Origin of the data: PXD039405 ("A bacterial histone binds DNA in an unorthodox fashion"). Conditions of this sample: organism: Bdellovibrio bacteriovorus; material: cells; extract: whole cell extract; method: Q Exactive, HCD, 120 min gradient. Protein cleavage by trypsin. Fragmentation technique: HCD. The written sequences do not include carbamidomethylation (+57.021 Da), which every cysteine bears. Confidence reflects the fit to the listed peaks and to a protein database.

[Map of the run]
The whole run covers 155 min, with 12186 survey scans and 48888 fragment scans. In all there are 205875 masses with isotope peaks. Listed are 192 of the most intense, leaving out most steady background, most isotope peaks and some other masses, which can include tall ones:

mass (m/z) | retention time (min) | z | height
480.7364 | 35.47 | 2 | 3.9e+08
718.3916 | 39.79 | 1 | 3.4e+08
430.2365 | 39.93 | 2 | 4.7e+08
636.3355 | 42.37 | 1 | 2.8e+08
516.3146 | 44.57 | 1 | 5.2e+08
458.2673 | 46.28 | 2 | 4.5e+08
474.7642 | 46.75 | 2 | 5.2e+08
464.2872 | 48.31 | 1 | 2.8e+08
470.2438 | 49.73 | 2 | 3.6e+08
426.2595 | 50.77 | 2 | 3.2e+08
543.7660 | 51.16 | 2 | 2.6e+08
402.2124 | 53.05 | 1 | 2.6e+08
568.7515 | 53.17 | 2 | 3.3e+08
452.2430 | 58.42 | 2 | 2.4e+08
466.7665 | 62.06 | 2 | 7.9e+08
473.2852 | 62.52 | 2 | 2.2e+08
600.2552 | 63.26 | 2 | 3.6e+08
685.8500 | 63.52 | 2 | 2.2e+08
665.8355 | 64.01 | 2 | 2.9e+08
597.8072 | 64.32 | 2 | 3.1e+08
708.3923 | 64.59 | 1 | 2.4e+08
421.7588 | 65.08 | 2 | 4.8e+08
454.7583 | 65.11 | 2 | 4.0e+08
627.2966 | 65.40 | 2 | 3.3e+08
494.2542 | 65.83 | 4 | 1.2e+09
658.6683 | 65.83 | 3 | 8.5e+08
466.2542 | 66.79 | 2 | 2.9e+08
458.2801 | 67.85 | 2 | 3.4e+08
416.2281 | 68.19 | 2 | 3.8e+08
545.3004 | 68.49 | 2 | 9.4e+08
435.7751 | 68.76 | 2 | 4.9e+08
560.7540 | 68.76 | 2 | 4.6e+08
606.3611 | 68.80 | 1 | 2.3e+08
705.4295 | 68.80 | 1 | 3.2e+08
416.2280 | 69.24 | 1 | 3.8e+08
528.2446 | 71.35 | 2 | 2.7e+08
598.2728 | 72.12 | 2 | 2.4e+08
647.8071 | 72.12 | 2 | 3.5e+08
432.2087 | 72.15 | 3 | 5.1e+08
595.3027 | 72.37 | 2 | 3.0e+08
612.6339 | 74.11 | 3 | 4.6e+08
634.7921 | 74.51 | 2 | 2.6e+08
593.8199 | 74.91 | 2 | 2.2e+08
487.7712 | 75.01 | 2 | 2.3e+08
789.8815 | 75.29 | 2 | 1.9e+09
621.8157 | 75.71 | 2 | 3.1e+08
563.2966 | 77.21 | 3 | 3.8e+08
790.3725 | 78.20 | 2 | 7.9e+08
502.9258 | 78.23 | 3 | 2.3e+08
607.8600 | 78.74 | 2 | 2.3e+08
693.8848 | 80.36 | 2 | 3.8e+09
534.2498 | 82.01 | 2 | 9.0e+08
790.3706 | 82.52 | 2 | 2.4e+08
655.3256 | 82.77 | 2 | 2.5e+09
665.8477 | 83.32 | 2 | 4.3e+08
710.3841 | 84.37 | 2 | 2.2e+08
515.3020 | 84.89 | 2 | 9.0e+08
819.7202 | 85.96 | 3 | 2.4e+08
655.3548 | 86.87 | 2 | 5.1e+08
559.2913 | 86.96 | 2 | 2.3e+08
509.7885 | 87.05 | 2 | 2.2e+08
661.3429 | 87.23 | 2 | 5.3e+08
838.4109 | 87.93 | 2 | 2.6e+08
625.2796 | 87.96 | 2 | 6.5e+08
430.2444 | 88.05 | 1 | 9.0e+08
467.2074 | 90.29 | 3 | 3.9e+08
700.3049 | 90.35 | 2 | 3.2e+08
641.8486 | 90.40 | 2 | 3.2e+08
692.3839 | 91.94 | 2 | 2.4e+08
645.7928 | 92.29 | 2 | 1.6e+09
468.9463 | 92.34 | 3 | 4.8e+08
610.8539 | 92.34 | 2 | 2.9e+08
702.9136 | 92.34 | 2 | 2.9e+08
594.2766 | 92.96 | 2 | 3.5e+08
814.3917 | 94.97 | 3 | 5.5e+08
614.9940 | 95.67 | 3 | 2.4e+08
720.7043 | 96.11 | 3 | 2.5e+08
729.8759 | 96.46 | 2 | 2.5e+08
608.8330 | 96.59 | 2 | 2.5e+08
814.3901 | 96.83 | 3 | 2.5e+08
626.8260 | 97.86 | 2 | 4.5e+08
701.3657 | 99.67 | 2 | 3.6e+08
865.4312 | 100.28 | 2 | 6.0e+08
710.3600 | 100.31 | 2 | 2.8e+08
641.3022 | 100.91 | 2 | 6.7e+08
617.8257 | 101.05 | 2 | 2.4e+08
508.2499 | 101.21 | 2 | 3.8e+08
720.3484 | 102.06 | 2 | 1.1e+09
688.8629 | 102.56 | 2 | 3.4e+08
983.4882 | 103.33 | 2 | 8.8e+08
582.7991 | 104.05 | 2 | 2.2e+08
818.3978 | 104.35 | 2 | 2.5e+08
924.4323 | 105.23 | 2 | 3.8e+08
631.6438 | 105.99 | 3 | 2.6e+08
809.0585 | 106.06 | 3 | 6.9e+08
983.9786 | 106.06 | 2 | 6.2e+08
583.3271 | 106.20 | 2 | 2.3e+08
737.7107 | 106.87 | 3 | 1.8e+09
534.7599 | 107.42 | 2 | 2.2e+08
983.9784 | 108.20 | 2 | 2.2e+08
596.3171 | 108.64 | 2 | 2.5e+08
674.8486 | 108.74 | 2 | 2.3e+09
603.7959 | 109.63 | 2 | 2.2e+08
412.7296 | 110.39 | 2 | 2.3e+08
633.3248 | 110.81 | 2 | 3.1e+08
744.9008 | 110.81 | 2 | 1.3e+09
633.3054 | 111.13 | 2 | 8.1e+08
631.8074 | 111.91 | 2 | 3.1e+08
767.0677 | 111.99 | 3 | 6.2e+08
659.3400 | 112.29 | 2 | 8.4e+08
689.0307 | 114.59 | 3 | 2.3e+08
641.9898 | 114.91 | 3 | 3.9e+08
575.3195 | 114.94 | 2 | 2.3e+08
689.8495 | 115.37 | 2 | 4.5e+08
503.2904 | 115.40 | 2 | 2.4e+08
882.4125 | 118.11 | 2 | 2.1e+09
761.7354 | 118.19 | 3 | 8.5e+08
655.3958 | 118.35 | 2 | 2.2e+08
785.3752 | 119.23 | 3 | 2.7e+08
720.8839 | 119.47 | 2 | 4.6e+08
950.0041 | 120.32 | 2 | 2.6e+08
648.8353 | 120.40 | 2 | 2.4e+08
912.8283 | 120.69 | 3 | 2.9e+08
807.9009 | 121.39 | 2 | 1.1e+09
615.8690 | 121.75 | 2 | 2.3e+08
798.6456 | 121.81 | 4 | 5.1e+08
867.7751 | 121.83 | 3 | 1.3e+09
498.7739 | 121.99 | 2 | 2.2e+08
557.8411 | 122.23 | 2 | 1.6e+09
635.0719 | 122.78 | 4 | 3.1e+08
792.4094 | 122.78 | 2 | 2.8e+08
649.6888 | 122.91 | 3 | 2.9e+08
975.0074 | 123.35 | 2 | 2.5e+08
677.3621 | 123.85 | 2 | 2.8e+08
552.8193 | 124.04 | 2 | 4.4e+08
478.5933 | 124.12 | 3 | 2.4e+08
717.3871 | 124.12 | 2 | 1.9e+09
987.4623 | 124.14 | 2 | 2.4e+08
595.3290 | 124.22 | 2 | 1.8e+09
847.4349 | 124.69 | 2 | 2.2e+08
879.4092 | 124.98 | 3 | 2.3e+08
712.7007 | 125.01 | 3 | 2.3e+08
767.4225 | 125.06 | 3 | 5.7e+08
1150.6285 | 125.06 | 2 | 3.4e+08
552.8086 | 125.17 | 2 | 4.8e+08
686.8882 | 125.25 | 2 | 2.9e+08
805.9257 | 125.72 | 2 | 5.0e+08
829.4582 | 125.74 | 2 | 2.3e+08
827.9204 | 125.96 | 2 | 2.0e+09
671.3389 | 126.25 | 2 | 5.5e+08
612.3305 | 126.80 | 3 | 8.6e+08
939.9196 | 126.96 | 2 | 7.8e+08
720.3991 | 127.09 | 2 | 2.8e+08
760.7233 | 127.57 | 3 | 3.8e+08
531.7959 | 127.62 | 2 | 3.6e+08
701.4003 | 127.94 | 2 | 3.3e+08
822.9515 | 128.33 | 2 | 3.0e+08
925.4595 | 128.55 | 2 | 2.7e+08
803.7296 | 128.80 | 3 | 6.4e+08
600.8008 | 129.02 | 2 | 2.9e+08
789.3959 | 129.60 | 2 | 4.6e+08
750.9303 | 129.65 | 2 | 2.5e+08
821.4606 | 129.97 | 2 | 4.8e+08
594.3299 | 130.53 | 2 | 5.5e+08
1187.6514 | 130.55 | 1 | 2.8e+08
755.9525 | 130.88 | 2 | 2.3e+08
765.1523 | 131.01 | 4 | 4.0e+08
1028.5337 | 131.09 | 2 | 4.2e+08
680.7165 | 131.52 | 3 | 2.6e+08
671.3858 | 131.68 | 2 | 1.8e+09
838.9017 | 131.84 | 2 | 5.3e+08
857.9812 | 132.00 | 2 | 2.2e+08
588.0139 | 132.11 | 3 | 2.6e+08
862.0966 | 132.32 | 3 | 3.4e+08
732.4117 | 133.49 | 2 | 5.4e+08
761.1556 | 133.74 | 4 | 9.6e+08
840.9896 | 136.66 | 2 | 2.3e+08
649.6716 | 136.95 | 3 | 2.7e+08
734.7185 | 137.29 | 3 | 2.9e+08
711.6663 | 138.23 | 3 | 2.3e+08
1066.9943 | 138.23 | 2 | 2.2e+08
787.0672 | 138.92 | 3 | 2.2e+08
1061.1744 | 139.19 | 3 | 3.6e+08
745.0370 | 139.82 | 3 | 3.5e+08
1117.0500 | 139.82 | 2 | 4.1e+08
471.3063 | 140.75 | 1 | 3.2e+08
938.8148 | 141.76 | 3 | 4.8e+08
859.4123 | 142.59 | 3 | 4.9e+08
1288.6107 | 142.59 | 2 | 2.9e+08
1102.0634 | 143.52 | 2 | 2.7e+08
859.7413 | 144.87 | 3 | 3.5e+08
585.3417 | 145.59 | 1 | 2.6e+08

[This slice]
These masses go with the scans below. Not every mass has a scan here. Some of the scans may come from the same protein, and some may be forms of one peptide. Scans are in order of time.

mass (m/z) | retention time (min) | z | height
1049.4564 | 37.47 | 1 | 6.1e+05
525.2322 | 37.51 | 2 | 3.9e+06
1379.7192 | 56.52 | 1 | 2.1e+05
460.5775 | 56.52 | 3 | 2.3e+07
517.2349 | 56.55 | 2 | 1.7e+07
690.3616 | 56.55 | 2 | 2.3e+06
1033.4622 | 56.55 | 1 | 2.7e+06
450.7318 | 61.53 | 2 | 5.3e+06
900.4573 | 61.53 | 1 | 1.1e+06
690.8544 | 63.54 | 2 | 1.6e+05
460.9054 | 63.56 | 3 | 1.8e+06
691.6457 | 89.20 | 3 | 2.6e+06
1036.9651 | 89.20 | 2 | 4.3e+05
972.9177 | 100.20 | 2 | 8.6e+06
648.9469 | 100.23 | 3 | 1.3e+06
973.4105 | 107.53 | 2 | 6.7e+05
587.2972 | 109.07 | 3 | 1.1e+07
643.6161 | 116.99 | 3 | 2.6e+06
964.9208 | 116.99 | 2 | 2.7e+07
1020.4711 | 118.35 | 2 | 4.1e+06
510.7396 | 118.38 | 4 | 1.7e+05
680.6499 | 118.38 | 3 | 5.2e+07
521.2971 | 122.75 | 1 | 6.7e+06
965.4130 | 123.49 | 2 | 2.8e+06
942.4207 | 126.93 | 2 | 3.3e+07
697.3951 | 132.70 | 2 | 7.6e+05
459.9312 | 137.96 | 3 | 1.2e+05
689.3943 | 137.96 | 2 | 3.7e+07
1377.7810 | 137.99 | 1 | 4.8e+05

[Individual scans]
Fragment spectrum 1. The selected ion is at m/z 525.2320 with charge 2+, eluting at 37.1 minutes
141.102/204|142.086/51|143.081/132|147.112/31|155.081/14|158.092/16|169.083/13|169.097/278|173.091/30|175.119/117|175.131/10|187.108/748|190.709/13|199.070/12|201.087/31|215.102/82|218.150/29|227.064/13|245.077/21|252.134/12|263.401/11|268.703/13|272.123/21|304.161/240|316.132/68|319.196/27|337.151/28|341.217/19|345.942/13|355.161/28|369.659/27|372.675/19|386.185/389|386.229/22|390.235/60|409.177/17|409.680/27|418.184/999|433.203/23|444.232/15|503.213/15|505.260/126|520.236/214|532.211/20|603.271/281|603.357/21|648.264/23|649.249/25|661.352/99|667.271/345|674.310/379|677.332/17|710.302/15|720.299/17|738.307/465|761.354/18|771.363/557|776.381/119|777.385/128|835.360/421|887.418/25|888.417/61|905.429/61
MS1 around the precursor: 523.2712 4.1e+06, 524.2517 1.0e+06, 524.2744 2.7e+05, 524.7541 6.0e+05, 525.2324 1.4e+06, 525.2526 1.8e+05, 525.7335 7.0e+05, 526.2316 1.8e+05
Possible sequences: {"DVPAM(ox)SEER": "very high"}
Interpreted peaks:
141.102/204 = int PA-CO|142.086/51 = none|143.081/132 = none|147.112/31 = none|155.081/14 = none|158.092/16 = y1-NH3|169.083/13 = none|169.097/278 = int PA|173.091/30 = none|175.119/117 = y1|175.131/10 = none|187.108/748 = a2|190.709/13 = none|199.070/12 = none|201.087/31 = none|215.102/82 = b2|218.150/29 = none|227.064/13 = none|245.077/21 = none|252.134/12 = none|263.401/11 = none|268.703/13 = none|272.123/21 = none|304.161/240 = y2|316.132/68 = int PAM(ox)|319.196/27 = none|337.151/28 = none|341.217/19 = none|345.942/13 = none|355.161/28 = none|369.659/27 = y6^2+|372.675/19 = none|386.185/389 = y7-CH4SO^2+|386.229/22 = none|390.235/60 = none|409.177/17 = y7-H2O^2+|409.680/27 = none|418.184/999 = y7^2+|433.203/23 = y3|444.232/15 = none|503.213/15 = y4-NH3|505.260/126 = none|520.236/214 = y4|532.211/20 = none|603.271/281 = y5-CH4SO|603.357/21 = none|648.264/23 = none|649.249/25 = none|661.352/99 = none|667.271/345 = y5|674.310/379 = y6-CH4SO|677.332/17 = none|710.302/15 = none|720.299/17 = y6-H2O|738.307/465 = y6|761.354/18 = none|771.363/557 = y7-CH4SO|776.381/119 = none|777.385/128 = none|835.360/421 = y7|887.418/25 = none|888.417/61 = none|905.429/61 = none

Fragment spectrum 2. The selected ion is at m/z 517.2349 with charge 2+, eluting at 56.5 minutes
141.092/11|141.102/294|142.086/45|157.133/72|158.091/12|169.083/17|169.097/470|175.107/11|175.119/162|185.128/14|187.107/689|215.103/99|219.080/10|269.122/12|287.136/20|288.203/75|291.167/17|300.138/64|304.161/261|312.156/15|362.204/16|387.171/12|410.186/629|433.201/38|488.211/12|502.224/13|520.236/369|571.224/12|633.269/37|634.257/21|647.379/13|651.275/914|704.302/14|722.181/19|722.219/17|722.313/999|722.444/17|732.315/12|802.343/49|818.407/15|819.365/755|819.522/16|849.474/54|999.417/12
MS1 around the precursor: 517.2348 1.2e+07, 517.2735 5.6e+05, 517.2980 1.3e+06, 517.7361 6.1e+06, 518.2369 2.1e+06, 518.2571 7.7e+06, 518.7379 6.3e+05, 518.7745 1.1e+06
Against scan 1, the neutral mass is about 15.99 Da lighter. Shared peaks include scan 1's b2, y1, y2, y3 and y4. Moved by the same mass, divided by the ion's charge: scan 1's y5 to 651.28, y6 to 722.31, y7 to 819.37, y7^2+ to 410.19.
Possible sequences: {"DVPAMSEER": "very high"}
Interpreted peaks:
141.092/11 = none|141.102/294 = int PA-CO|142.086/45 = none|157.133/72 = none|158.091/12 = y1-NH3|169.083/17 = none|169.097/470 = int PA|175.107/11 = none|175.119/162 = y1|185.128/14 = none|187.107/689 = a2|215.103/99 = b2|219.080/10 = int MS|269.122/12 = none|287.136/20 = y2-NH3|288.203/75 = none|291.167/17 = none|300.138/64 = int PAM|304.161/261 = y2|312.156/15 = b3|362.204/16 = none|387.171/12 = int PAMS|410.186/629 = y7^2+|433.201/38 = y3|488.211/12 = none|502.224/13 = y4-H2O|520.236/369 = y4|571.224/12 = none|633.269/37 = y5-H2O|634.257/21 = none|647.379/13 = none|651.275/914 = y5|704.302/14 = y6-H2O|722.181/19 = none|722.219/17 = none|722.313/999 = y6|722.444/17 = none|732.315/12 = none|802.343/49 = y7-NH3|818.407/15 = none|819.365/755 = y7|819.522/16 = none|849.474/54 = none|999.417/12 = none

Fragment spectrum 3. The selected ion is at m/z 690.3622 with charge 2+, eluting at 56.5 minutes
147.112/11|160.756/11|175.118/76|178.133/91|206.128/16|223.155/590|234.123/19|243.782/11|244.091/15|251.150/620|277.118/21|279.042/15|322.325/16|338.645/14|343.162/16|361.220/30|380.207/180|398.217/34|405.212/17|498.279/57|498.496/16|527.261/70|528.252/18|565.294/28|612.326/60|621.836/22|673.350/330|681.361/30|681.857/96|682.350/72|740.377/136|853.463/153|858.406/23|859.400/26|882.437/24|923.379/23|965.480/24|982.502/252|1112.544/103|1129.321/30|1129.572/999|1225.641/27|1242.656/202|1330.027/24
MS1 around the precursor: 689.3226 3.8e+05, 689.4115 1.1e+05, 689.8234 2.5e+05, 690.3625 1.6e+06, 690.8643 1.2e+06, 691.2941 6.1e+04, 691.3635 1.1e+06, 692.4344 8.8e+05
Possible sequences: {"HLFEIQNHSVR": "very high"}
Interpreted peaks:
147.112/11 = none|160.756/11 = none|175.118/76 = y1|178.133/91 = none|206.128/16 = none|223.155/590 = a2|234.123/19 = none|243.782/11 = none|244.091/15 = none|251.150/620 = b2|277.118/21 = int FE|279.042/15 = none|322.325/16 = none|338.645/14 = none|343.162/16 = none|361.220/30 = y3|380.207/180 = b3-H2O|398.217/34 = b3|405.212/17 = none|498.279/57 = y4|498.496/16 = none|527.261/70 = b4|528.252/18 = none|565.294/28 = y9^2+|612.326/60 = y5|621.836/22 = y10^2+|673.350/330 = none|681.361/30 = parent-H2O^2+|681.857/96 = none|682.350/72 = none|740.377/136 = y6|853.463/153 = y7|858.406/23 = none|859.400/26 = none|882.437/24 = b7|923.379/23 = none|965.480/24 = y8-NH3|982.502/252 = y8|1112.544/103 = y9-NH3|1129.321/30 = none|1129.572/999 = y9|1225.641/27 = y10-NH3|1242.656/202 = y10|1330.027/24 = none

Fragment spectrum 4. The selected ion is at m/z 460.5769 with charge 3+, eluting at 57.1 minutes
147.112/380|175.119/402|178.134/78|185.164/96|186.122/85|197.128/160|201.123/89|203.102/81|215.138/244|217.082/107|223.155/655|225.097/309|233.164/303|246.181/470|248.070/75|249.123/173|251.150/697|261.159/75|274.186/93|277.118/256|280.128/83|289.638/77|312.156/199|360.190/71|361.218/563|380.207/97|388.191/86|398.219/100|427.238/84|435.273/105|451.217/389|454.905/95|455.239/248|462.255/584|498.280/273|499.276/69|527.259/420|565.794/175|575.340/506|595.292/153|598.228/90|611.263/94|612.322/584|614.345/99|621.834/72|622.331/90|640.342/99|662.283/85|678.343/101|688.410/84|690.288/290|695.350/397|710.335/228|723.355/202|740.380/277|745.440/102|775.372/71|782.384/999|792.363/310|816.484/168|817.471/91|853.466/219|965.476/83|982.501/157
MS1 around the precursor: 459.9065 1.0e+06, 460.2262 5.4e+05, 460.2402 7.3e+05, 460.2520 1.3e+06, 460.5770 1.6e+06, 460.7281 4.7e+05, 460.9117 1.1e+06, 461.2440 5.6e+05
Same neutral mass as scan 3, at another charge. The peaks in common include scan 3's y1, y3, y4, y5, y6, y7, y8 and y10^2+.
Possible sequences: {"HLFEIQNHSVR": "very high"}
Interpreted peaks:
147.112/380 = none|175.119/402 = y1|178.134/78 = none|185.164/96 = none|186.122/85 = none|197.128/160 = none|201.123/89 = none|203.102/81 = none|215.138/244 = none|217.082/107 = none|223.155/655 = a2|225.097/309 = none|233.164/303 = none|246.181/470 = none|248.070/75 = none|249.123/173 = none|251.150/697 = b2|261.159/75 = none|274.186/93 = y2|277.118/256 = none|280.128/83 = none|289.638/77 = none|312.156/199 = none|360.190/71 = none|361.218/563 = y3|380.207/97 = b3-H2O|388.191/86 = none|398.219/100 = b3|427.238/84 = y7^2+|435.273/105 = none|451.217/389 = none|454.905/95 = parent-NH3^3+|455.239/248 = none|462.255/584 = none|498.280/273 = y4|499.276/69 = none|527.259/420 = b4|565.794/175 = none|575.340/506 = none|595.292/153 = y5-NH3|598.228/90 = none|611.263/94 = none|612.322/584 = y5|614.345/99 = none|621.834/72 = y10^2+|622.331/90 = b5-H2O|640.342/99 = b5|662.283/85 = none|678.343/101 = none|688.410/84 = none|690.288/290 = none|695.350/397 = none|710.335/228 = none|723.355/202 = y6-NH3|740.380/277 = y6|745.440/102 = none|775.372/71 = none|782.384/999 = none|792.363/310 = none|816.484/168 = none|817.471/91 = none|853.466/219 = y7|965.476/83 = y8-NH3|982.501/157 = y8

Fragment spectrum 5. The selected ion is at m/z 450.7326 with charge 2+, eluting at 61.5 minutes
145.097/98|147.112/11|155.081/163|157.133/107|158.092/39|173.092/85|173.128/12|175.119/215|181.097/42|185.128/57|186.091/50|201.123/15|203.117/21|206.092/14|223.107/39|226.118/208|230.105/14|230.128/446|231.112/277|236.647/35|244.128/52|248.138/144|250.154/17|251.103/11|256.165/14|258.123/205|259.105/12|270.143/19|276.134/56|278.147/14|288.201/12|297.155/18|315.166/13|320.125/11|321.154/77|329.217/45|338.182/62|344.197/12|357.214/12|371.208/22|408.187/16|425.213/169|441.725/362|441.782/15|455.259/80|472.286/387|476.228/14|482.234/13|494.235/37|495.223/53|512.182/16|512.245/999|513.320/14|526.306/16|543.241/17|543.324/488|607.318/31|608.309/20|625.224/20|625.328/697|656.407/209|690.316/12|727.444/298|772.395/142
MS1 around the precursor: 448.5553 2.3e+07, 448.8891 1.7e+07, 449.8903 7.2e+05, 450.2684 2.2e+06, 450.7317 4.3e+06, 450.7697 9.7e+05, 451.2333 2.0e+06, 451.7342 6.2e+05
Possible sequences: {"QFISSYR": "very high"}
Interpreted peaks:
145.097/98 = none|147.112/11 = none|155.081/163 = none|157.133/107 = none|158.092/39 = y1-NH3|173.092/85 = none|173.128/12 = int IS-CO|175.119/215 = y1|181.097/42 = none|185.128/57 = none|186.091/50 = none|201.123/15 = int IS|203.117/21 = none|206.092/14 = none|223.107/39 = int SY-CO|226.118/208 = none|230.105/14 = none|230.128/446 = none|231.112/277 = none|236.647/35 = none|244.128/52 = none|248.138/144 = a2|250.154/17 = none|251.103/11 = int SY|256.165/14 = none|258.123/205 = b2-H2O|259.105/12 = b2-NH3|270.143/19 = none|276.134/56 = b2|278.147/14 = none|288.201/12 = none|297.155/18 = none|315.166/13 = none|320.125/11 = none|321.154/77 = y2-NH3|329.217/45 = none|338.182/62 = y2|344.197/12 = none|357.214/12 = none|371.208/22 = b3-H2O|408.187/16 = y3-NH3|425.213/169 = y3|441.725/362 = parent-H2O^2+|441.782/15 = none|455.259/80 = none|472.286/387 = none|476.228/14 = none|482.234/13 = none|494.235/37 = y4-H2O|495.223/53 = y4-NH3|512.182/16 = none|512.245/999 = y4|513.320/14 = none|526.306/16 = none|543.241/17 = none|543.324/488 = none|607.318/31 = y5-H2O|608.309/20 = y5-NH3|625.224/20 = none|625.328/697 = y5|656.407/209 = none|690.316/12 = none|727.444/298 = none|772.395/142 = y6
Probably mixed in: ATAIAPSLR, 2+, precursor 450.27. Ions: b2 173.09, b3 244.13, y2 288.20, b4 357.21, y4 472.29, y5 543.32, y6 656.41, y7 727.44

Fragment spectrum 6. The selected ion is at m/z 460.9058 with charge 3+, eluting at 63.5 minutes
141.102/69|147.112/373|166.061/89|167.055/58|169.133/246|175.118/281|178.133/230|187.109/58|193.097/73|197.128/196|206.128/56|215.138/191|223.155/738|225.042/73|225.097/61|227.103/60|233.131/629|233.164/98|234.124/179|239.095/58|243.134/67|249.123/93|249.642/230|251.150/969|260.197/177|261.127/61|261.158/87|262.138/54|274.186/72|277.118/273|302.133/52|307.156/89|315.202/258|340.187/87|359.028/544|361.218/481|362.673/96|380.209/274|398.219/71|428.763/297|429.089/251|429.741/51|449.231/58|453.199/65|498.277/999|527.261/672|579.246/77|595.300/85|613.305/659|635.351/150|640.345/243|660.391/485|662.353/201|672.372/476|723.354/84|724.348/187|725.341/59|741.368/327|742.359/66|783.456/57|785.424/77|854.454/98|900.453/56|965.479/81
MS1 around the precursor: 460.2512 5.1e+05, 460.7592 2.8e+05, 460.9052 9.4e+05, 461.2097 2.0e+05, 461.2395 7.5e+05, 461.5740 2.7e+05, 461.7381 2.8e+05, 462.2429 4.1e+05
Relative to scan 3, the neutral mass is about 0.99 Da heavier. The peaks in common include scan 3's b2, b3, b4, y1, y3 and y4. Shifted by that mass: that scan's y5 to 613.31, y6 to 741.37, y7 to 854.45.
Possible sequences: {"HLFEIQN(deam)HSVR": "very high"}
Interpreted peaks:
141.102/69 = none|147.112/373 = none|166.061/89 = none|167.055/58 = none|169.133/246 = none|175.118/281 = y1|178.133/230 = none|187.109/58 = int SV|193.097/73 = none|197.128/196 = none|206.128/56 = none|215.138/191 = int EI-CO|223.155/738 = a2|225.042/73 = none|225.097/61 = int HS|227.103/60 = none|233.131/629 = none|233.164/98 = int LF-CO|234.124/179 = none|239.095/58 = none|243.134/67 = int EI|249.123/93 = int FE-CO|249.642/230 = y4^2+|251.150/969 = b2|260.197/177 = none|261.127/61 = none|261.158/87 = int LF|262.138/54 = none|274.186/72 = y2|277.118/273 = int FE|302.133/52 = none|307.156/89 = y5^2+|315.202/258 = none|340.187/87 = none|359.028/544 = none|361.218/481 = y3|362.673/96 = y6-NH3^2+|380.209/274 = b3-H2O|398.219/71 = b3|428.763/297 = none|429.089/251 = none|429.741/51 = none|449.231/58 = none|453.199/65 = none|498.277/999 = y4|527.261/672 = b4|579.246/77 = none|595.300/85 = none|613.305/659 = y5|635.351/150 = none|640.345/243 = b5|660.391/485 = none|662.353/201 = none|672.372/476 = none|723.354/84 = y6-H2O|724.348/187 = none|725.341/59 = none|741.368/327 = y6|742.359/66 = none|783.456/57 = none|785.424/77 = none|854.454/98 = y7|900.453/56 = none|965.479/81 = y8-H2O

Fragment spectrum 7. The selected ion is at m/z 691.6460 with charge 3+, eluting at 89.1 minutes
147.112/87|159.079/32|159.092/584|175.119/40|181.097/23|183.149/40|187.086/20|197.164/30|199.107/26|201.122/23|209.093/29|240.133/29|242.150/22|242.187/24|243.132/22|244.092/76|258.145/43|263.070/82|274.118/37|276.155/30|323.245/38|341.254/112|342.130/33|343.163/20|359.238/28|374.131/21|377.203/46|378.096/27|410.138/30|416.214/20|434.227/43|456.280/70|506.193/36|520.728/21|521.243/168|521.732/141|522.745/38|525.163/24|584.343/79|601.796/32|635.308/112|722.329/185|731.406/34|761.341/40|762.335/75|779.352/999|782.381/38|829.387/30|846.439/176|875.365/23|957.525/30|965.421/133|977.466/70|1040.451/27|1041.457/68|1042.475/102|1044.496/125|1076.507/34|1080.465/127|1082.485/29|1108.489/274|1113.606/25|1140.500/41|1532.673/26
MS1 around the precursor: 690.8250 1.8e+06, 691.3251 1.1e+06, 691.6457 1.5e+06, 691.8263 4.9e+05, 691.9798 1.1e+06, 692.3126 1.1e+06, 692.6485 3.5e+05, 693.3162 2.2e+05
Possible sequences: {"KLVDQFDM(ox)DWGSNSGTEK": "very high"}
Interpreted peaks:
147.112/87 = y1|159.079/32 = none|159.092/584 = imm(W)|175.119/40 = none|181.097/23 = none|183.149/40 = none|187.086/20 = none|197.164/30 = none|199.107/26 = none|201.122/23 = none|209.093/29 = none|240.133/29 = none|242.150/22 = none|242.187/24 = b2|243.132/22 = none|244.092/76 = int DQ|258.145/43 = y2-H2O|263.070/82 = int DM(ox)|274.118/37 = none|276.155/30 = y2|323.245/38 = b3-H2O|341.254/112 = b3|342.130/33 = none|343.163/20 = int VDQ|359.238/28 = none|374.131/21 = none|377.203/46 = y3|378.096/27 = int DM(ox)D|410.138/30 = int FDM(ox)|416.214/20 = y4-H2O|434.227/43 = y4|456.280/70 = b4|506.193/36 = none|520.728/21 = none|521.243/168 = none|521.732/141 = none|522.745/38 = none|525.163/24 = int FDM(ox)D|584.343/79 = b5|601.796/32 = none|635.308/112 = y6|722.329/185 = y7|731.406/34 = b6|761.341/40 = y8-H2O|762.335/75 = y8-NH3|779.352/999 = y8|782.381/38 = none|829.387/30 = none|846.439/176 = b7|875.365/23 = none|957.525/30 = none|965.421/133 = y9|977.466/70 = none|1040.451/27 = none|1041.457/68 = none|1042.475/102 = none|1044.496/125 = b9-CH4SO|1076.507/34 = none|1080.465/127 = y10|1082.485/29 = none|1108.489/274 = b9|1113.606/25 = none|1140.500/41 = none|1532.673/26 = none

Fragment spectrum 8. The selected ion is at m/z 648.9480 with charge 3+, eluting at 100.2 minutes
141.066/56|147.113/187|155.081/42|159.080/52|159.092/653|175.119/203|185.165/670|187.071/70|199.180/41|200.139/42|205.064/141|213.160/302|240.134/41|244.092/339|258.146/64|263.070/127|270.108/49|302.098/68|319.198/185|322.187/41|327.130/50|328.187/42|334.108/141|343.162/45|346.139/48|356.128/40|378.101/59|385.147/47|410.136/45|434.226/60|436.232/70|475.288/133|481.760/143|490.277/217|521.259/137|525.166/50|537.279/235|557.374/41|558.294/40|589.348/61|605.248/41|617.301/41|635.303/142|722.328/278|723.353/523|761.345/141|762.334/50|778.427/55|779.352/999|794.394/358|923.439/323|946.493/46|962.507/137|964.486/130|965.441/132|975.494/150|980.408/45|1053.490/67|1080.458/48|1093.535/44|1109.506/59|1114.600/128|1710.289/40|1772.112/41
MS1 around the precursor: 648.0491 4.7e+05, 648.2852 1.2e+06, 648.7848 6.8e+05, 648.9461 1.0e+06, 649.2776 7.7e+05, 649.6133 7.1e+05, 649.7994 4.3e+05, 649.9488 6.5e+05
Compared with scan 7, the neutral mass is about 128.09 Da lighter. The peaks in common include scan 7's y1, y4, y6, y7, y8, y9 and y10. Shifted by that mass: scan 7's b3 to 213.16 (b2 here), b4 to 328.19 (b3 here), b9 to 980.41 (b8 here).
Possible sequences: {"LVDQFDM(ox)DWGSNSGTEK": "very high"}
Interpreted peaks:
141.066/56 = none|147.113/187 = y1|155.081/42 = none|159.080/52 = none|159.092/653 = imm(W)|175.119/203 = none|185.165/670 = a2|187.071/70 = none|199.180/41 = none|200.139/42 = none|205.064/141 = none|213.160/302 = b2|240.134/41 = none|244.092/339 = int DQ|258.146/64 = y2-H2O|263.070/127 = int DM(ox)|270.108/49 = none|302.098/68 = none|319.198/185 = none|322.187/41 = none|327.130/50 = none|328.187/42 = b3|334.108/141 = none|343.162/45 = int VDQ|346.139/48 = none|356.128/40 = none|378.101/59 = none|385.147/47 = none|410.136/45 = int FDM(ox)|434.226/60 = y4|436.232/70 = none|475.288/133 = none|481.760/143 = none|490.277/217 = none|521.259/137 = y5|525.166/50 = int FDM(ox)D|537.279/235 = none|557.374/41 = none|558.294/40 = none|589.348/61 = none|605.248/41 = y11-H2O^2+|617.301/41 = y6-H2O|635.303/142 = y6|722.328/278 = y7|723.353/523 = none|761.345/141 = y8-H2O|762.334/50 = y8-NH3|778.427/55 = none|779.352/999 = y8|794.394/358 = none|923.439/323 = none|946.493/46 = none|962.507/137 = none|964.486/130 = none|965.441/132 = y9|975.494/150 = none|980.408/45 = b8|1053.490/67 = none|1080.458/48 = y10|1093.535/44 = none|1109.506/59 = none|1114.600/128 = none|1710.289/40 = none|1772.112/41 = none

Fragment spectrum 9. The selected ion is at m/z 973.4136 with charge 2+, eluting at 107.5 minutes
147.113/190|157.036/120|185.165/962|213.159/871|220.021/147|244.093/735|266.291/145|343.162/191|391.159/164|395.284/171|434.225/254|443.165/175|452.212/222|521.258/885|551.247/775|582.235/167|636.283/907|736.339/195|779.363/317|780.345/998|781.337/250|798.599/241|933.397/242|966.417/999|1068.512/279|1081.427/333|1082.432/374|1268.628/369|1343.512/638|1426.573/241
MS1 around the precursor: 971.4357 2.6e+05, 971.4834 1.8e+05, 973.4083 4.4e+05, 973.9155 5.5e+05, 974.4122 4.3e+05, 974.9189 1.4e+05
Against scan 8, this peptide measures about 0.99 Da heavier. Shared peaks include that scan's b2, y1, y4 and y5. Shifted by that mass: scan 8's y6 to 636.28, y8 to 780.35, y9 to 966.42, y10 to 1081.43.
Possible sequences: {"LVDQFDM(ox)DWGSN(deam)SGTEK": "very high"}
Interpreted peaks:
147.113/190 = y1|157.036/120 = none|185.165/962 = a2|213.159/871 = b2|220.021/147 = none|244.093/735 = int DQ|266.291/145 = none|343.162/191 = int VDQ|391.159/164 = int DQF|395.284/171 = none|434.225/254 = y4|443.165/175 = none|452.212/222 = none|521.258/885 = y5|551.247/775 = none|582.235/167 = none|636.283/907 = y6|736.339/195 = none|779.363/317 = none|780.345/998 = y8|781.337/250 = none|798.599/241 = none|933.397/242 = none|966.417/999 = y9|1068.512/279 = none|1081.427/333 = y10|1082.432/374 = y10 isotope|1268.628/369 = none|1343.512/638 = y12|1426.573/241 = y13-CH4SO

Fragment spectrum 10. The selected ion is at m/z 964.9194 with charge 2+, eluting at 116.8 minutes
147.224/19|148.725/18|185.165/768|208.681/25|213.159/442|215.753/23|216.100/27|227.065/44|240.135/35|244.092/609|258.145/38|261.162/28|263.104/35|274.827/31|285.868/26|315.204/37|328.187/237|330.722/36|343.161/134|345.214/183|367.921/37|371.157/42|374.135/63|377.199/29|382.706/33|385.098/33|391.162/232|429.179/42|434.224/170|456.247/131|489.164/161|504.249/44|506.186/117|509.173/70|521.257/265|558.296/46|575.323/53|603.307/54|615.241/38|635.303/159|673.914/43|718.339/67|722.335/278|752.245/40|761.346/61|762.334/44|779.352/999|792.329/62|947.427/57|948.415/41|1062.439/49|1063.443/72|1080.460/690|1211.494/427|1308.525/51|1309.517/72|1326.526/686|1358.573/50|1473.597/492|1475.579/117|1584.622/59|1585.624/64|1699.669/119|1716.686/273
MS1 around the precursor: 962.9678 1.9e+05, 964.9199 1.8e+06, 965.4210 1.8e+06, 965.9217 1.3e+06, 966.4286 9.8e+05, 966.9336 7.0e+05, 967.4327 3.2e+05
Relative to scan 8, the neutral mass is about 16.00 Da lighter. Recurring here: that scan's b2, b3, y4, y5, y6, y7, y8 and y10.
Possible sequences: {"LVDQFDMDWGSNSGTEK": "very high"}
Interpreted peaks:
147.224/19 = none|148.725/18 = none|185.165/768 = a2|208.681/25 = none|213.159/442 = b2|215.753/23 = none|216.100/27 = int DQ-CO|227.065/44 = none|240.135/35 = none|244.092/609 = int DQ|258.145/38 = y2-H2O|261.162/28 = none|263.104/35 = int FD|274.827/31 = none|285.868/26 = none|315.204/37 = none|328.187/237 = b3|330.722/36 = none|343.161/134 = int VDQ|345.214/183 = none|367.921/37 = none|371.157/42 = none|374.135/63 = none|377.199/29 = y3|382.706/33 = none|385.098/33 = none|391.162/232 = int DQF|429.179/42 = none|434.224/170 = y4|456.247/131 = b4|489.164/161 = none|504.249/44 = none|506.186/117 = int DQFD|509.173/70 = int FDMD|521.257/265 = y5|558.296/46 = none|575.323/53 = none|603.307/54 = b5|615.241/38 = none|635.303/159 = y6|673.914/43 = none|718.339/67 = b6|722.335/278 = y7|752.245/40 = none|761.346/61 = y8-H2O|762.334/44 = y8-NH3|779.352/999 = y8|792.329/62 = y14-H2O^2+|947.427/57 = y9-H2O|948.415/41 = y9-NH3|1062.439/49 = y10-H2O|1063.443/72 = y10-NH3|1080.460/690 = y10|1211.494/427 = y11|1308.525/51 = y12-H2O|1309.517/72 = y12-H2O isotope|1326.526/686 = y12|1358.573/50 = none|1473.597/492 = y13|1475.579/117 = none|1584.622/59 = y14-NH3|1585.624/64 = y14-NH3 isotope|1699.669/119 = y15-NH3|1716.686/273 = y15

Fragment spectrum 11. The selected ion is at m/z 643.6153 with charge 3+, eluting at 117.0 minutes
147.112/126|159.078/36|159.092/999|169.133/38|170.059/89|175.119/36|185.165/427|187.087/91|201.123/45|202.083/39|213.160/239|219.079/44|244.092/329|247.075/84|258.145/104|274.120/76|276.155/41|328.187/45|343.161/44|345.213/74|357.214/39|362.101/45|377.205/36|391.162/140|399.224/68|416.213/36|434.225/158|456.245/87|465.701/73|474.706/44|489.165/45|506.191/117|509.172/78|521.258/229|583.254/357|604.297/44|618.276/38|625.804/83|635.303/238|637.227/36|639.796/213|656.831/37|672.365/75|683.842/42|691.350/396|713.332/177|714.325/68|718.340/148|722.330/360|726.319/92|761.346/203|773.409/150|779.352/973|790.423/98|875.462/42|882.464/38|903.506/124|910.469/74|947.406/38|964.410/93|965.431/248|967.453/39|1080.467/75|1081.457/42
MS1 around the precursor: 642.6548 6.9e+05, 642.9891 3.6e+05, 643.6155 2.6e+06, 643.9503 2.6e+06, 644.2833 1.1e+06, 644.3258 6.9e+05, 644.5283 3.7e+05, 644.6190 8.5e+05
Same neutral mass as scan 10, at another charge and at about the same time. The peaks in common include that scan's b6, y3, y4, y5, y6, y7, y8 and y10.
Possible sequences: {"LVDQFDMDWGSNSGTEK": "very high"}
Interpreted peaks:
147.112/126 = y1|159.078/36 = int GT|159.092/999 = imm(W)|169.133/38 = none|170.059/89 = none|175.119/36 = none|185.165/427 = a2|187.087/91 = none|201.123/45 = none|202.083/39 = int SN|213.160/239 = b2|219.079/44 = int DM-CO|244.092/329 = int DQ|247.075/84 = int DM|258.145/104 = y2-H2O|274.120/76 = none|276.155/41 = y2|328.187/45 = b3|343.161/44 = int VDQ|345.213/74 = none|357.214/39 = none|362.101/45 = int DMD|377.205/36 = y3|391.162/140 = int DQF|399.224/68 = none|416.213/36 = y4-H2O|434.225/158 = y4|456.245/87 = b4|465.701/73 = none|474.706/44 = y9-NH3^2+|489.165/45 = none|506.191/117 = int DQFD|509.172/78 = int FDMD|521.258/229 = y5|583.254/357 = none|604.297/44 = none|618.276/38 = y6-NH3|625.804/83 = none|635.303/238 = y6|637.227/36 = none|639.796/213 = none|656.831/37 = none|672.365/75 = none|683.842/42 = none|691.350/396 = none|713.332/177 = none|714.325/68 = none|718.340/148 = b6|722.330/360 = y7|726.319/92 = none|761.346/203 = y8-H2O|773.409/150 = none|779.352/973 = y8|790.423/98 = none|875.462/42 = none|882.464/38 = none|903.506/124 = none|910.469/74 = none|947.406/38 = none|964.410/93 = b8|965.431/248 = y9|967.453/39 = none|1080.467/75 = y10|1081.457/42 = none

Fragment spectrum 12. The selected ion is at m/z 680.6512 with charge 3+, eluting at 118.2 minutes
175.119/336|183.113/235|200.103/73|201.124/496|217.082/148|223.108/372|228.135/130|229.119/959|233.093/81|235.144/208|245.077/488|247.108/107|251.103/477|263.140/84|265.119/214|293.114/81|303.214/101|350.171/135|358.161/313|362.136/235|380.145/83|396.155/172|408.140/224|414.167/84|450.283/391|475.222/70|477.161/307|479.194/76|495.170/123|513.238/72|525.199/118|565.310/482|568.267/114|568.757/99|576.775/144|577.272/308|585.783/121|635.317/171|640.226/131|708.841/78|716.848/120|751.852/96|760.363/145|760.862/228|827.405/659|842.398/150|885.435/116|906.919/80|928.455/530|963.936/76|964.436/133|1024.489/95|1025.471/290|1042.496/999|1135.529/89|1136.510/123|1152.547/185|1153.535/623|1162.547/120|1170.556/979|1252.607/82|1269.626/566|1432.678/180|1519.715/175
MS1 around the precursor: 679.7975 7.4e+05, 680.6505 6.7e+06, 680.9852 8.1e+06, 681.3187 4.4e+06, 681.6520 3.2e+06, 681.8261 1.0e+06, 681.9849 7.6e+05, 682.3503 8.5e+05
Possible sequences: {"IDEYSYVQNTFDDFKR": "very high"}
Interpreted peaks:
175.119/336 = y1|183.113/235 = none|200.103/73 = none|201.124/496 = a2|217.082/148 = int DE-CO|223.108/372 = int YS-CO|228.135/130 = int VQ|229.119/959 = b2|233.093/81 = int YS-H2O|235.144/208 = int YV-CO|245.077/488 = int DE|247.108/107 = none|251.103/477 = int YS|263.140/84 = int YV|265.119/214 = int EY-CO|293.114/81 = int EY|303.214/101 = y2|350.171/135 = int SYV|358.161/313 = b3|362.136/235 = int EYS-H2O|380.145/83 = int EYS|396.155/172 = int YSY-H2O|408.140/224 = int DEY|414.167/84 = int YSY|450.283/391 = y3|475.222/70 = none|477.161/307 = none|479.194/76 = none|495.170/123 = int DEYS|513.238/72 = y8-NH3^2+|525.199/118 = int FDDF|565.310/482 = y4|568.267/114 = none|568.757/99 = none|576.775/144 = y9-H2O^2+|577.272/308 = y9-NH3^2+|585.783/121 = y9^2+|635.317/171 = y10^2+|640.226/131 = none|708.841/78 = none|716.848/120 = y11^2+|751.852/96 = y12-NH3^2+|760.363/145 = y12^2+|760.862/228 = y12^2+ isotope|827.405/659 = y6|842.398/150 = none|885.435/116 = none|906.919/80 = none|928.455/530 = y7|963.936/76 = y15^2+|964.436/133 = y15^2+ isotope|1024.489/95 = y8-H2O|1025.471/290 = y8-NH3|1042.496/999 = y8|1135.529/89 = none|1136.510/123 = none|1152.547/185 = y9-H2O|1153.535/623 = y9-NH3|1162.547/120 = none|1170.556/979 = y9|1252.607/82 = y10-NH3|1269.626/566 = y10|1432.678/180 = y11|1519.715/175 = y12

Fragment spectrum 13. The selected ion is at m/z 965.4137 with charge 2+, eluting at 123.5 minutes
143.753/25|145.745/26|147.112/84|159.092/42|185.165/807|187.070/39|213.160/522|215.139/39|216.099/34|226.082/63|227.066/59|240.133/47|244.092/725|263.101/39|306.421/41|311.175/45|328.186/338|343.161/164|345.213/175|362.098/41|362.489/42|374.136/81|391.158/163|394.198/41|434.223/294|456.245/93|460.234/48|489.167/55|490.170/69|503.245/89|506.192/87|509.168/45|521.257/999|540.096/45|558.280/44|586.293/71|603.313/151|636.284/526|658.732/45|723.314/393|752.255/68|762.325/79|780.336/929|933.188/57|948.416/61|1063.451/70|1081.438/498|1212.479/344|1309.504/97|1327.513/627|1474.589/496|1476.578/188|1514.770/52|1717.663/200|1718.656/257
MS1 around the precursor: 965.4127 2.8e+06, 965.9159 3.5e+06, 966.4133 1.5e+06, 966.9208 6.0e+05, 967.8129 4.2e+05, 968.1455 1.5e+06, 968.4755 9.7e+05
Relative to scan 10, this peptide measures about 0.99 Da heavier. Shared peaks include that scan's b2, b3, b4, b5, y4 and y5. Shifted by that mass: scan 10's y6 to 636.28, y7 to 723.31, y8 to 780.34, y10 to 1081.44, y11 to 1212.48.
Possible sequences: {"LVDQFDMDWGSN(deam)SGTEK": "very high"}
Interpreted peaks:
143.753/25 = none|145.745/26 = none|147.112/84 = y1|159.092/42 = imm(W)|185.165/807 = a2|187.070/39 = none|213.160/522 = b2|215.139/39 = none|216.099/34 = int DQ-CO|226.082/63 = none|227.066/59 = none|240.133/47 = none|244.092/725 = int DQ|263.101/39 = int FD|306.421/41 = none|311.175/45 = none|328.186/338 = b3|343.161/164 = int VDQ|345.213/175 = none|362.098/41 = none|362.489/42 = none|374.136/81 = none|391.158/163 = int DQF|394.198/41 = none|434.223/294 = y4|456.245/93 = b4|460.234/48 = none|489.167/55 = none|490.170/69 = none|503.245/89 = y5-H2O|506.192/87 = int DQFD|509.168/45 = int FDMD|521.257/999 = y5|540.096/45 = none|558.280/44 = none|586.293/71 = b5-NH3|603.313/151 = b5|636.284/526 = y6|658.732/45 = none|723.314/393 = y7|752.255/68 = none|762.325/79 = y8-H2O|780.336/929 = y8|933.188/57 = none|948.416/61 = y9-H2O|1063.451/70 = none|1081.438/498 = y10|1212.479/344 = y11|1309.504/97 = y12-H2O|1327.513/627 = y12|1474.589/496 = y13|1476.578/188 = none|1514.770/52 = none|1717.663/200 = y15|1718.656/257 = y15 isotope

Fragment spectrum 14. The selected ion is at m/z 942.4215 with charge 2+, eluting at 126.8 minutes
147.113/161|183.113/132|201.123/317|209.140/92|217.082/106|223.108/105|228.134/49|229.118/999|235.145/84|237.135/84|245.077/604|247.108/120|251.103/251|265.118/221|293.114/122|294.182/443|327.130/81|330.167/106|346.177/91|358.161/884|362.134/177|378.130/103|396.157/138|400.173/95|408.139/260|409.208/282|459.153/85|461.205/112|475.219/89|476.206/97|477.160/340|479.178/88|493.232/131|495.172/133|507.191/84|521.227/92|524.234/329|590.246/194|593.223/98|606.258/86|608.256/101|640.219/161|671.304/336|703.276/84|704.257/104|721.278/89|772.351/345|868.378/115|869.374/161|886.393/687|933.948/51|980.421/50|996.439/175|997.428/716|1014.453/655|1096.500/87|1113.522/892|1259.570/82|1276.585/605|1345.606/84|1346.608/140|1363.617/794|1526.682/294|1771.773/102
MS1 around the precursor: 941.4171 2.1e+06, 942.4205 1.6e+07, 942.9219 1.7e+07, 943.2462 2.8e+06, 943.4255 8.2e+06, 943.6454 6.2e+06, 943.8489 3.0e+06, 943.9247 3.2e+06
Compared with scan 12, the neutral mass is about 156.10 Da lighter. The peaks in common include scan 12's b2 and b3. Shifted by that mass: that scan's y2 to 147.11 (y1 here), y3 to 294.18 (y2 here), y4 to 409.21 (y3 here), y6 to 671.30 (y5 here), y7 to 772.35 (y6 here).
Possible sequences: {"IDEYSYVQNTFDDFK": "very high"}
Interpreted peaks:
147.113/161 = y1|183.113/132 = none|201.123/317 = a2|209.140/92 = none|217.082/106 = int DE-CO|223.108/105 = int YS-CO|228.134/49 = int VQ|229.118/999 = b2|235.145/84 = none|237.135/84 = none|245.077/604 = int DE|247.108/120 = none|251.103/251 = int YS|265.118/221 = int EY-CO|293.114/122 = int EY|294.182/443 = y2|327.130/81 = none|330.167/106 = a3|346.177/91 = none|358.161/884 = b3|362.134/177 = none|378.130/103 = int FDD|396.157/138 = none|400.173/95 = none|408.139/260 = int DEY|409.208/282 = y3|459.153/85 = none|461.205/112 = none|475.219/89 = none|476.206/97 = none|477.160/340 = none|479.178/88 = int TFDD|493.232/131 = a4|495.172/133 = int DEYS|507.191/84 = none|521.227/92 = b4|524.234/329 = y4|590.246/194 = b5-H2O|593.223/98 = none|606.258/86 = none|608.256/101 = b5|640.219/161 = none|671.304/336 = y5|703.276/84 = none|704.257/104 = none|721.278/89 = none|772.351/345 = y6|868.378/115 = y7-H2O|869.374/161 = y7-NH3|886.393/687 = y7|933.948/51 = none|980.421/50 = none|996.439/175 = y8-H2O|997.428/716 = y8-NH3|1014.453/655 = y8|1096.500/87 = y9-NH3|1113.522/892 = y9|1259.570/82 = y10-NH3|1276.585/605 = y10|1345.606/84 = y11-H2O|1346.608/140 = none|1363.617/794 = y11|1526.682/294 = y12|1771.773/102 = none

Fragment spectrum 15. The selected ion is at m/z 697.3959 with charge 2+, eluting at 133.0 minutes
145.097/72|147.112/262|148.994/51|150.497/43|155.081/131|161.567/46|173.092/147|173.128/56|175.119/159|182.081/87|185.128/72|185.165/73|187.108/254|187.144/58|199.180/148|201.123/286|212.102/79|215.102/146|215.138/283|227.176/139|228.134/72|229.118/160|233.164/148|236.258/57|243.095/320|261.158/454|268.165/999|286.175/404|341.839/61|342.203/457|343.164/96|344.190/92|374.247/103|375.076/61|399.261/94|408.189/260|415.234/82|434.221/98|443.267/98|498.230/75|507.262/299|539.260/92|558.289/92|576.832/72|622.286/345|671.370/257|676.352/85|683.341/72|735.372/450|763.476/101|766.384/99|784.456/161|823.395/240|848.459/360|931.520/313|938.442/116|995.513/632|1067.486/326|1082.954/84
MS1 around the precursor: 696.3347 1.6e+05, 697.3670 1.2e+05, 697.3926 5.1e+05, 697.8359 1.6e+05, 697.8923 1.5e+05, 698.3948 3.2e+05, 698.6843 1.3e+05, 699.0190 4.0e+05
Possible sequences: {"ATLLFILDVM(ox)NK": "high"}
Interpreted peaks:
145.097/72 = a2|147.112/262 = y1|148.994/51 = none|150.497/43 = none|155.081/131 = b2-H2O|161.567/46 = none|173.092/147 = b2|173.128/56 = none|175.119/159 = none|182.081/87 = none|185.128/72 = none|185.165/73 = none|187.108/254 = int DV-CO|187.144/58 = int TL-CO|199.180/148 = int LL-CO|201.123/286 = int LD-CO|212.102/79 = none|215.102/146 = int DV|215.138/283 = int TL|227.176/139 = int LL|228.134/72 = none|229.118/160 = int LD|233.164/148 = none|236.258/57 = none|243.095/320 = none|261.158/454 = y2|268.165/999 = b3-H2O|286.175/404 = b3|341.839/61 = none|342.203/457 = int ILD|343.164/96 = none|344.190/92 = y3-CH4SO|374.247/103 = int LLF|375.076/61 = none|399.261/94 = b4|408.189/260 = y3|415.234/82 = none|434.221/98 = none|443.267/98 = none|498.230/75 = none|507.262/299 = y4|539.260/92 = none|558.289/92 = y5-CH4SO|576.832/72 = none|622.286/345 = y5|671.370/257 = y6-CH4SO|676.352/85 = none|683.341/72 = none|735.372/450 = y6|763.476/101 = none|766.384/99 = none|784.456/161 = y7-CH4SO|823.395/240 = none|848.459/360 = y7|931.520/313 = y8-CH4SO|938.442/116 = none|995.513/632 = y8|1067.486/326 = none|1082.954/84 = none

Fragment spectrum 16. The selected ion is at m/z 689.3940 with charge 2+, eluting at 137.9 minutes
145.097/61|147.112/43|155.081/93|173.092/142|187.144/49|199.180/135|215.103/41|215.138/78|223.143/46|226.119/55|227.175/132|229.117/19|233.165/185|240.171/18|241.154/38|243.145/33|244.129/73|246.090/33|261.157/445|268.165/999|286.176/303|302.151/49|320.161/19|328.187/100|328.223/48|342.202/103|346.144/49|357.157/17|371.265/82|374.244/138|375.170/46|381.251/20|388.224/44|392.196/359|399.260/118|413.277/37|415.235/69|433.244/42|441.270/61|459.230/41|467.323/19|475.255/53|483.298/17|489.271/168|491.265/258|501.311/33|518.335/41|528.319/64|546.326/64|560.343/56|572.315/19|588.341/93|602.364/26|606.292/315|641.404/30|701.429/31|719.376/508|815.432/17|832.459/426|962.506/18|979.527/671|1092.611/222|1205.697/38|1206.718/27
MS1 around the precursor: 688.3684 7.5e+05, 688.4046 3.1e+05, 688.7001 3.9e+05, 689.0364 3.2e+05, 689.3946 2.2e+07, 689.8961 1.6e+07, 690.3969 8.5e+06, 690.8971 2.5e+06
Against scan 15, the neutral mass is about 16.00 Da lighter. Recurring here: scan 15's b2, b3, b4, y1 and y2. Shifted by that mass: scan 15's y3 to 392.20, y4 to 491.27, y5 to 606.29, y6 to 719.38, y7 to 832.46.
Possible sequences: {"ATLLFILDVMNK": "very high"}
Interpreted peaks:
145.097/61 = a2|147.112/43 = y1|155.081/93 = b2-H2O|173.092/142 = b2|187.144/49 = int TL-CO|199.180/135 = int LL-CO|215.103/41 = int DV|215.138/78 = int TL|223.143/46 = none|226.119/55 = none|227.175/132 = int LL|229.117/19 = int LD|233.165/185 = none|240.171/18 = none|241.154/38 = none|243.145/33 = y2-H2O|244.129/73 = y2-NH3|246.090/33 = int MN|261.157/445 = y2|268.165/999 = b3-H2O|286.176/303 = b3|302.151/49 = none|320.161/19 = none|328.187/100 = int LDV|328.223/48 = int TLL|342.202/103 = int ILD|346.144/49 = int DVM|357.157/17 = none|371.265/82 = a4|374.244/138 = int LLF|375.170/46 = y3-NH3|381.251/20 = b4-H2O|388.224/44 = none|392.196/359 = y3|399.260/118 = b4|413.277/37 = none|415.235/69 = none|433.244/42 = none|441.270/61 = int ILDV|459.230/41 = int LDVM|467.323/19 = none|475.255/53 = none|483.298/17 = none|489.271/168 = int FILD|491.265/258 = y4|501.311/33 = none|518.335/41 = a5|528.319/64 = b5-H2O|546.326/64 = b5|560.343/56 = none|572.315/19 = none|588.341/93 = none|602.364/26 = none|606.292/315 = y5|641.404/30 = b6-H2O|701.429/31 = none|719.376/508 = y6|815.432/17 = y7-NH3|832.459/426 = y7|962.506/18 = y8-NH3|979.527/671 = y8|1092.611/222 = y9|1205.697/38 = y10|1206.718/27 = none

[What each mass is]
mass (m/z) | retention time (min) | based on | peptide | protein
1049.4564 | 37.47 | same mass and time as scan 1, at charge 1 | DVPAM(ox)SEER | diguanylate cyclase (Q6MN29)
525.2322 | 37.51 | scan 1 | DVPAM(ox)SEER | diguanylate cyclase (Q6MN29)
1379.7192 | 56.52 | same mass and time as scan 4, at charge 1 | HLFEIQNHSVR | diguanylate cyclase (Q6MN29)
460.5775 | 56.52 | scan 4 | HLFEIQNHSVR | diguanylate cyclase (Q6MN29)
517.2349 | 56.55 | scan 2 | DVPAMSEER | diguanylate cyclase (Q6MN29)
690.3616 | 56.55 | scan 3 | HLFEIQNHSVR | diguanylate cyclase (Q6MN29)
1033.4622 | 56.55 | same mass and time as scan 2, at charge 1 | DVPAMSEER | diguanylate cyclase (Q6MN29)
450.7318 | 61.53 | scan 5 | QFISSYR | diguanylate cyclase (Q6MN29)
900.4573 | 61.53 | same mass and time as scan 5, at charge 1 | QFISSYR | diguanylate cyclase (Q6MN29)
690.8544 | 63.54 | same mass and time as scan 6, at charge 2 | HLFEIQN(deam)HSVR | diguanylate cyclase (Q6MN29)
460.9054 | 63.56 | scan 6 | HLFEIQN(deam)HSVR | diguanylate cyclase (Q6MN29)
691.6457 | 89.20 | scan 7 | KLVDQFDM(ox)DWGSNSGTEK | diguanylate cyclase (Q6MN29)
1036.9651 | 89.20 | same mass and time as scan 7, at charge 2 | KLVDQFDM(ox)DWGSNSGTEK | diguanylate cyclase (Q6MN29)
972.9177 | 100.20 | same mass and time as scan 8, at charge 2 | LVDQFDM(ox)DWGSNSGTEK | diguanylate cyclase (Q6MN29)
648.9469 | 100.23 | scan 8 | LVDQFDM(ox)DWGSNSGTEK | diguanylate cyclase (Q6MN29)
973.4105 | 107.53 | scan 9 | LVDQFDM(ox)DWGSN(deam)SGTEK | diguanylate cyclase (Q6MN29)
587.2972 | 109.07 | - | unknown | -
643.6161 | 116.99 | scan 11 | LVDQFDMDWGSNSGTEK | diguanylate cyclase (Q6MN29)
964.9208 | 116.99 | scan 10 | LVDQFDMDWGSNSGTEK | diguanylate cyclase (Q6MN29)
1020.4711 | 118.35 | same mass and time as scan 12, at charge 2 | IDEYSYVQNTFDDFKR | diguanylate cyclase (Q6MN29)
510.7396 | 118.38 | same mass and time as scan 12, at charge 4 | IDEYSYVQNTFDDFKR | diguanylate cyclase (Q6MN29)
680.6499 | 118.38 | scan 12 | IDEYSYVQNTFDDFKR | diguanylate cyclase (Q6MN29)
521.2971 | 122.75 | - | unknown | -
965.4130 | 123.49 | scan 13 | LVDQFDMDWGSN(deam)SGTEK | diguanylate cyclase (Q6MN29)
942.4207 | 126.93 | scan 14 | IDEYSYVQNTFDDFK | diguanylate cyclase (Q6MN29)
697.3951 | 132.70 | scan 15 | ATLLFILDVM(ox)NK | diguanylate cyclase (Q6MN29)
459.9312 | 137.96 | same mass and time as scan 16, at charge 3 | ATLLFILDVMNK | diguanylate cyclase (Q6MN29)
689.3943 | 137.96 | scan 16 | ATLLFILDVMNK | diguanylate cyclase (Q6MN29)
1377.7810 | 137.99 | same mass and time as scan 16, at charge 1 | ATLLFILDVMNK | diguanylate cyclase (Q6MN29)

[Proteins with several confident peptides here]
- Scans 1, 2, 3, 4, 5, 6, 7, 8, 9, 10, 11, 12, 13, 14, 15 and 16: 8 peptides of diguanylate cyclase (Bd1434, Q6MN29). These scans cover residues 46-63, 66-97 and 127-149 of its 408 residues.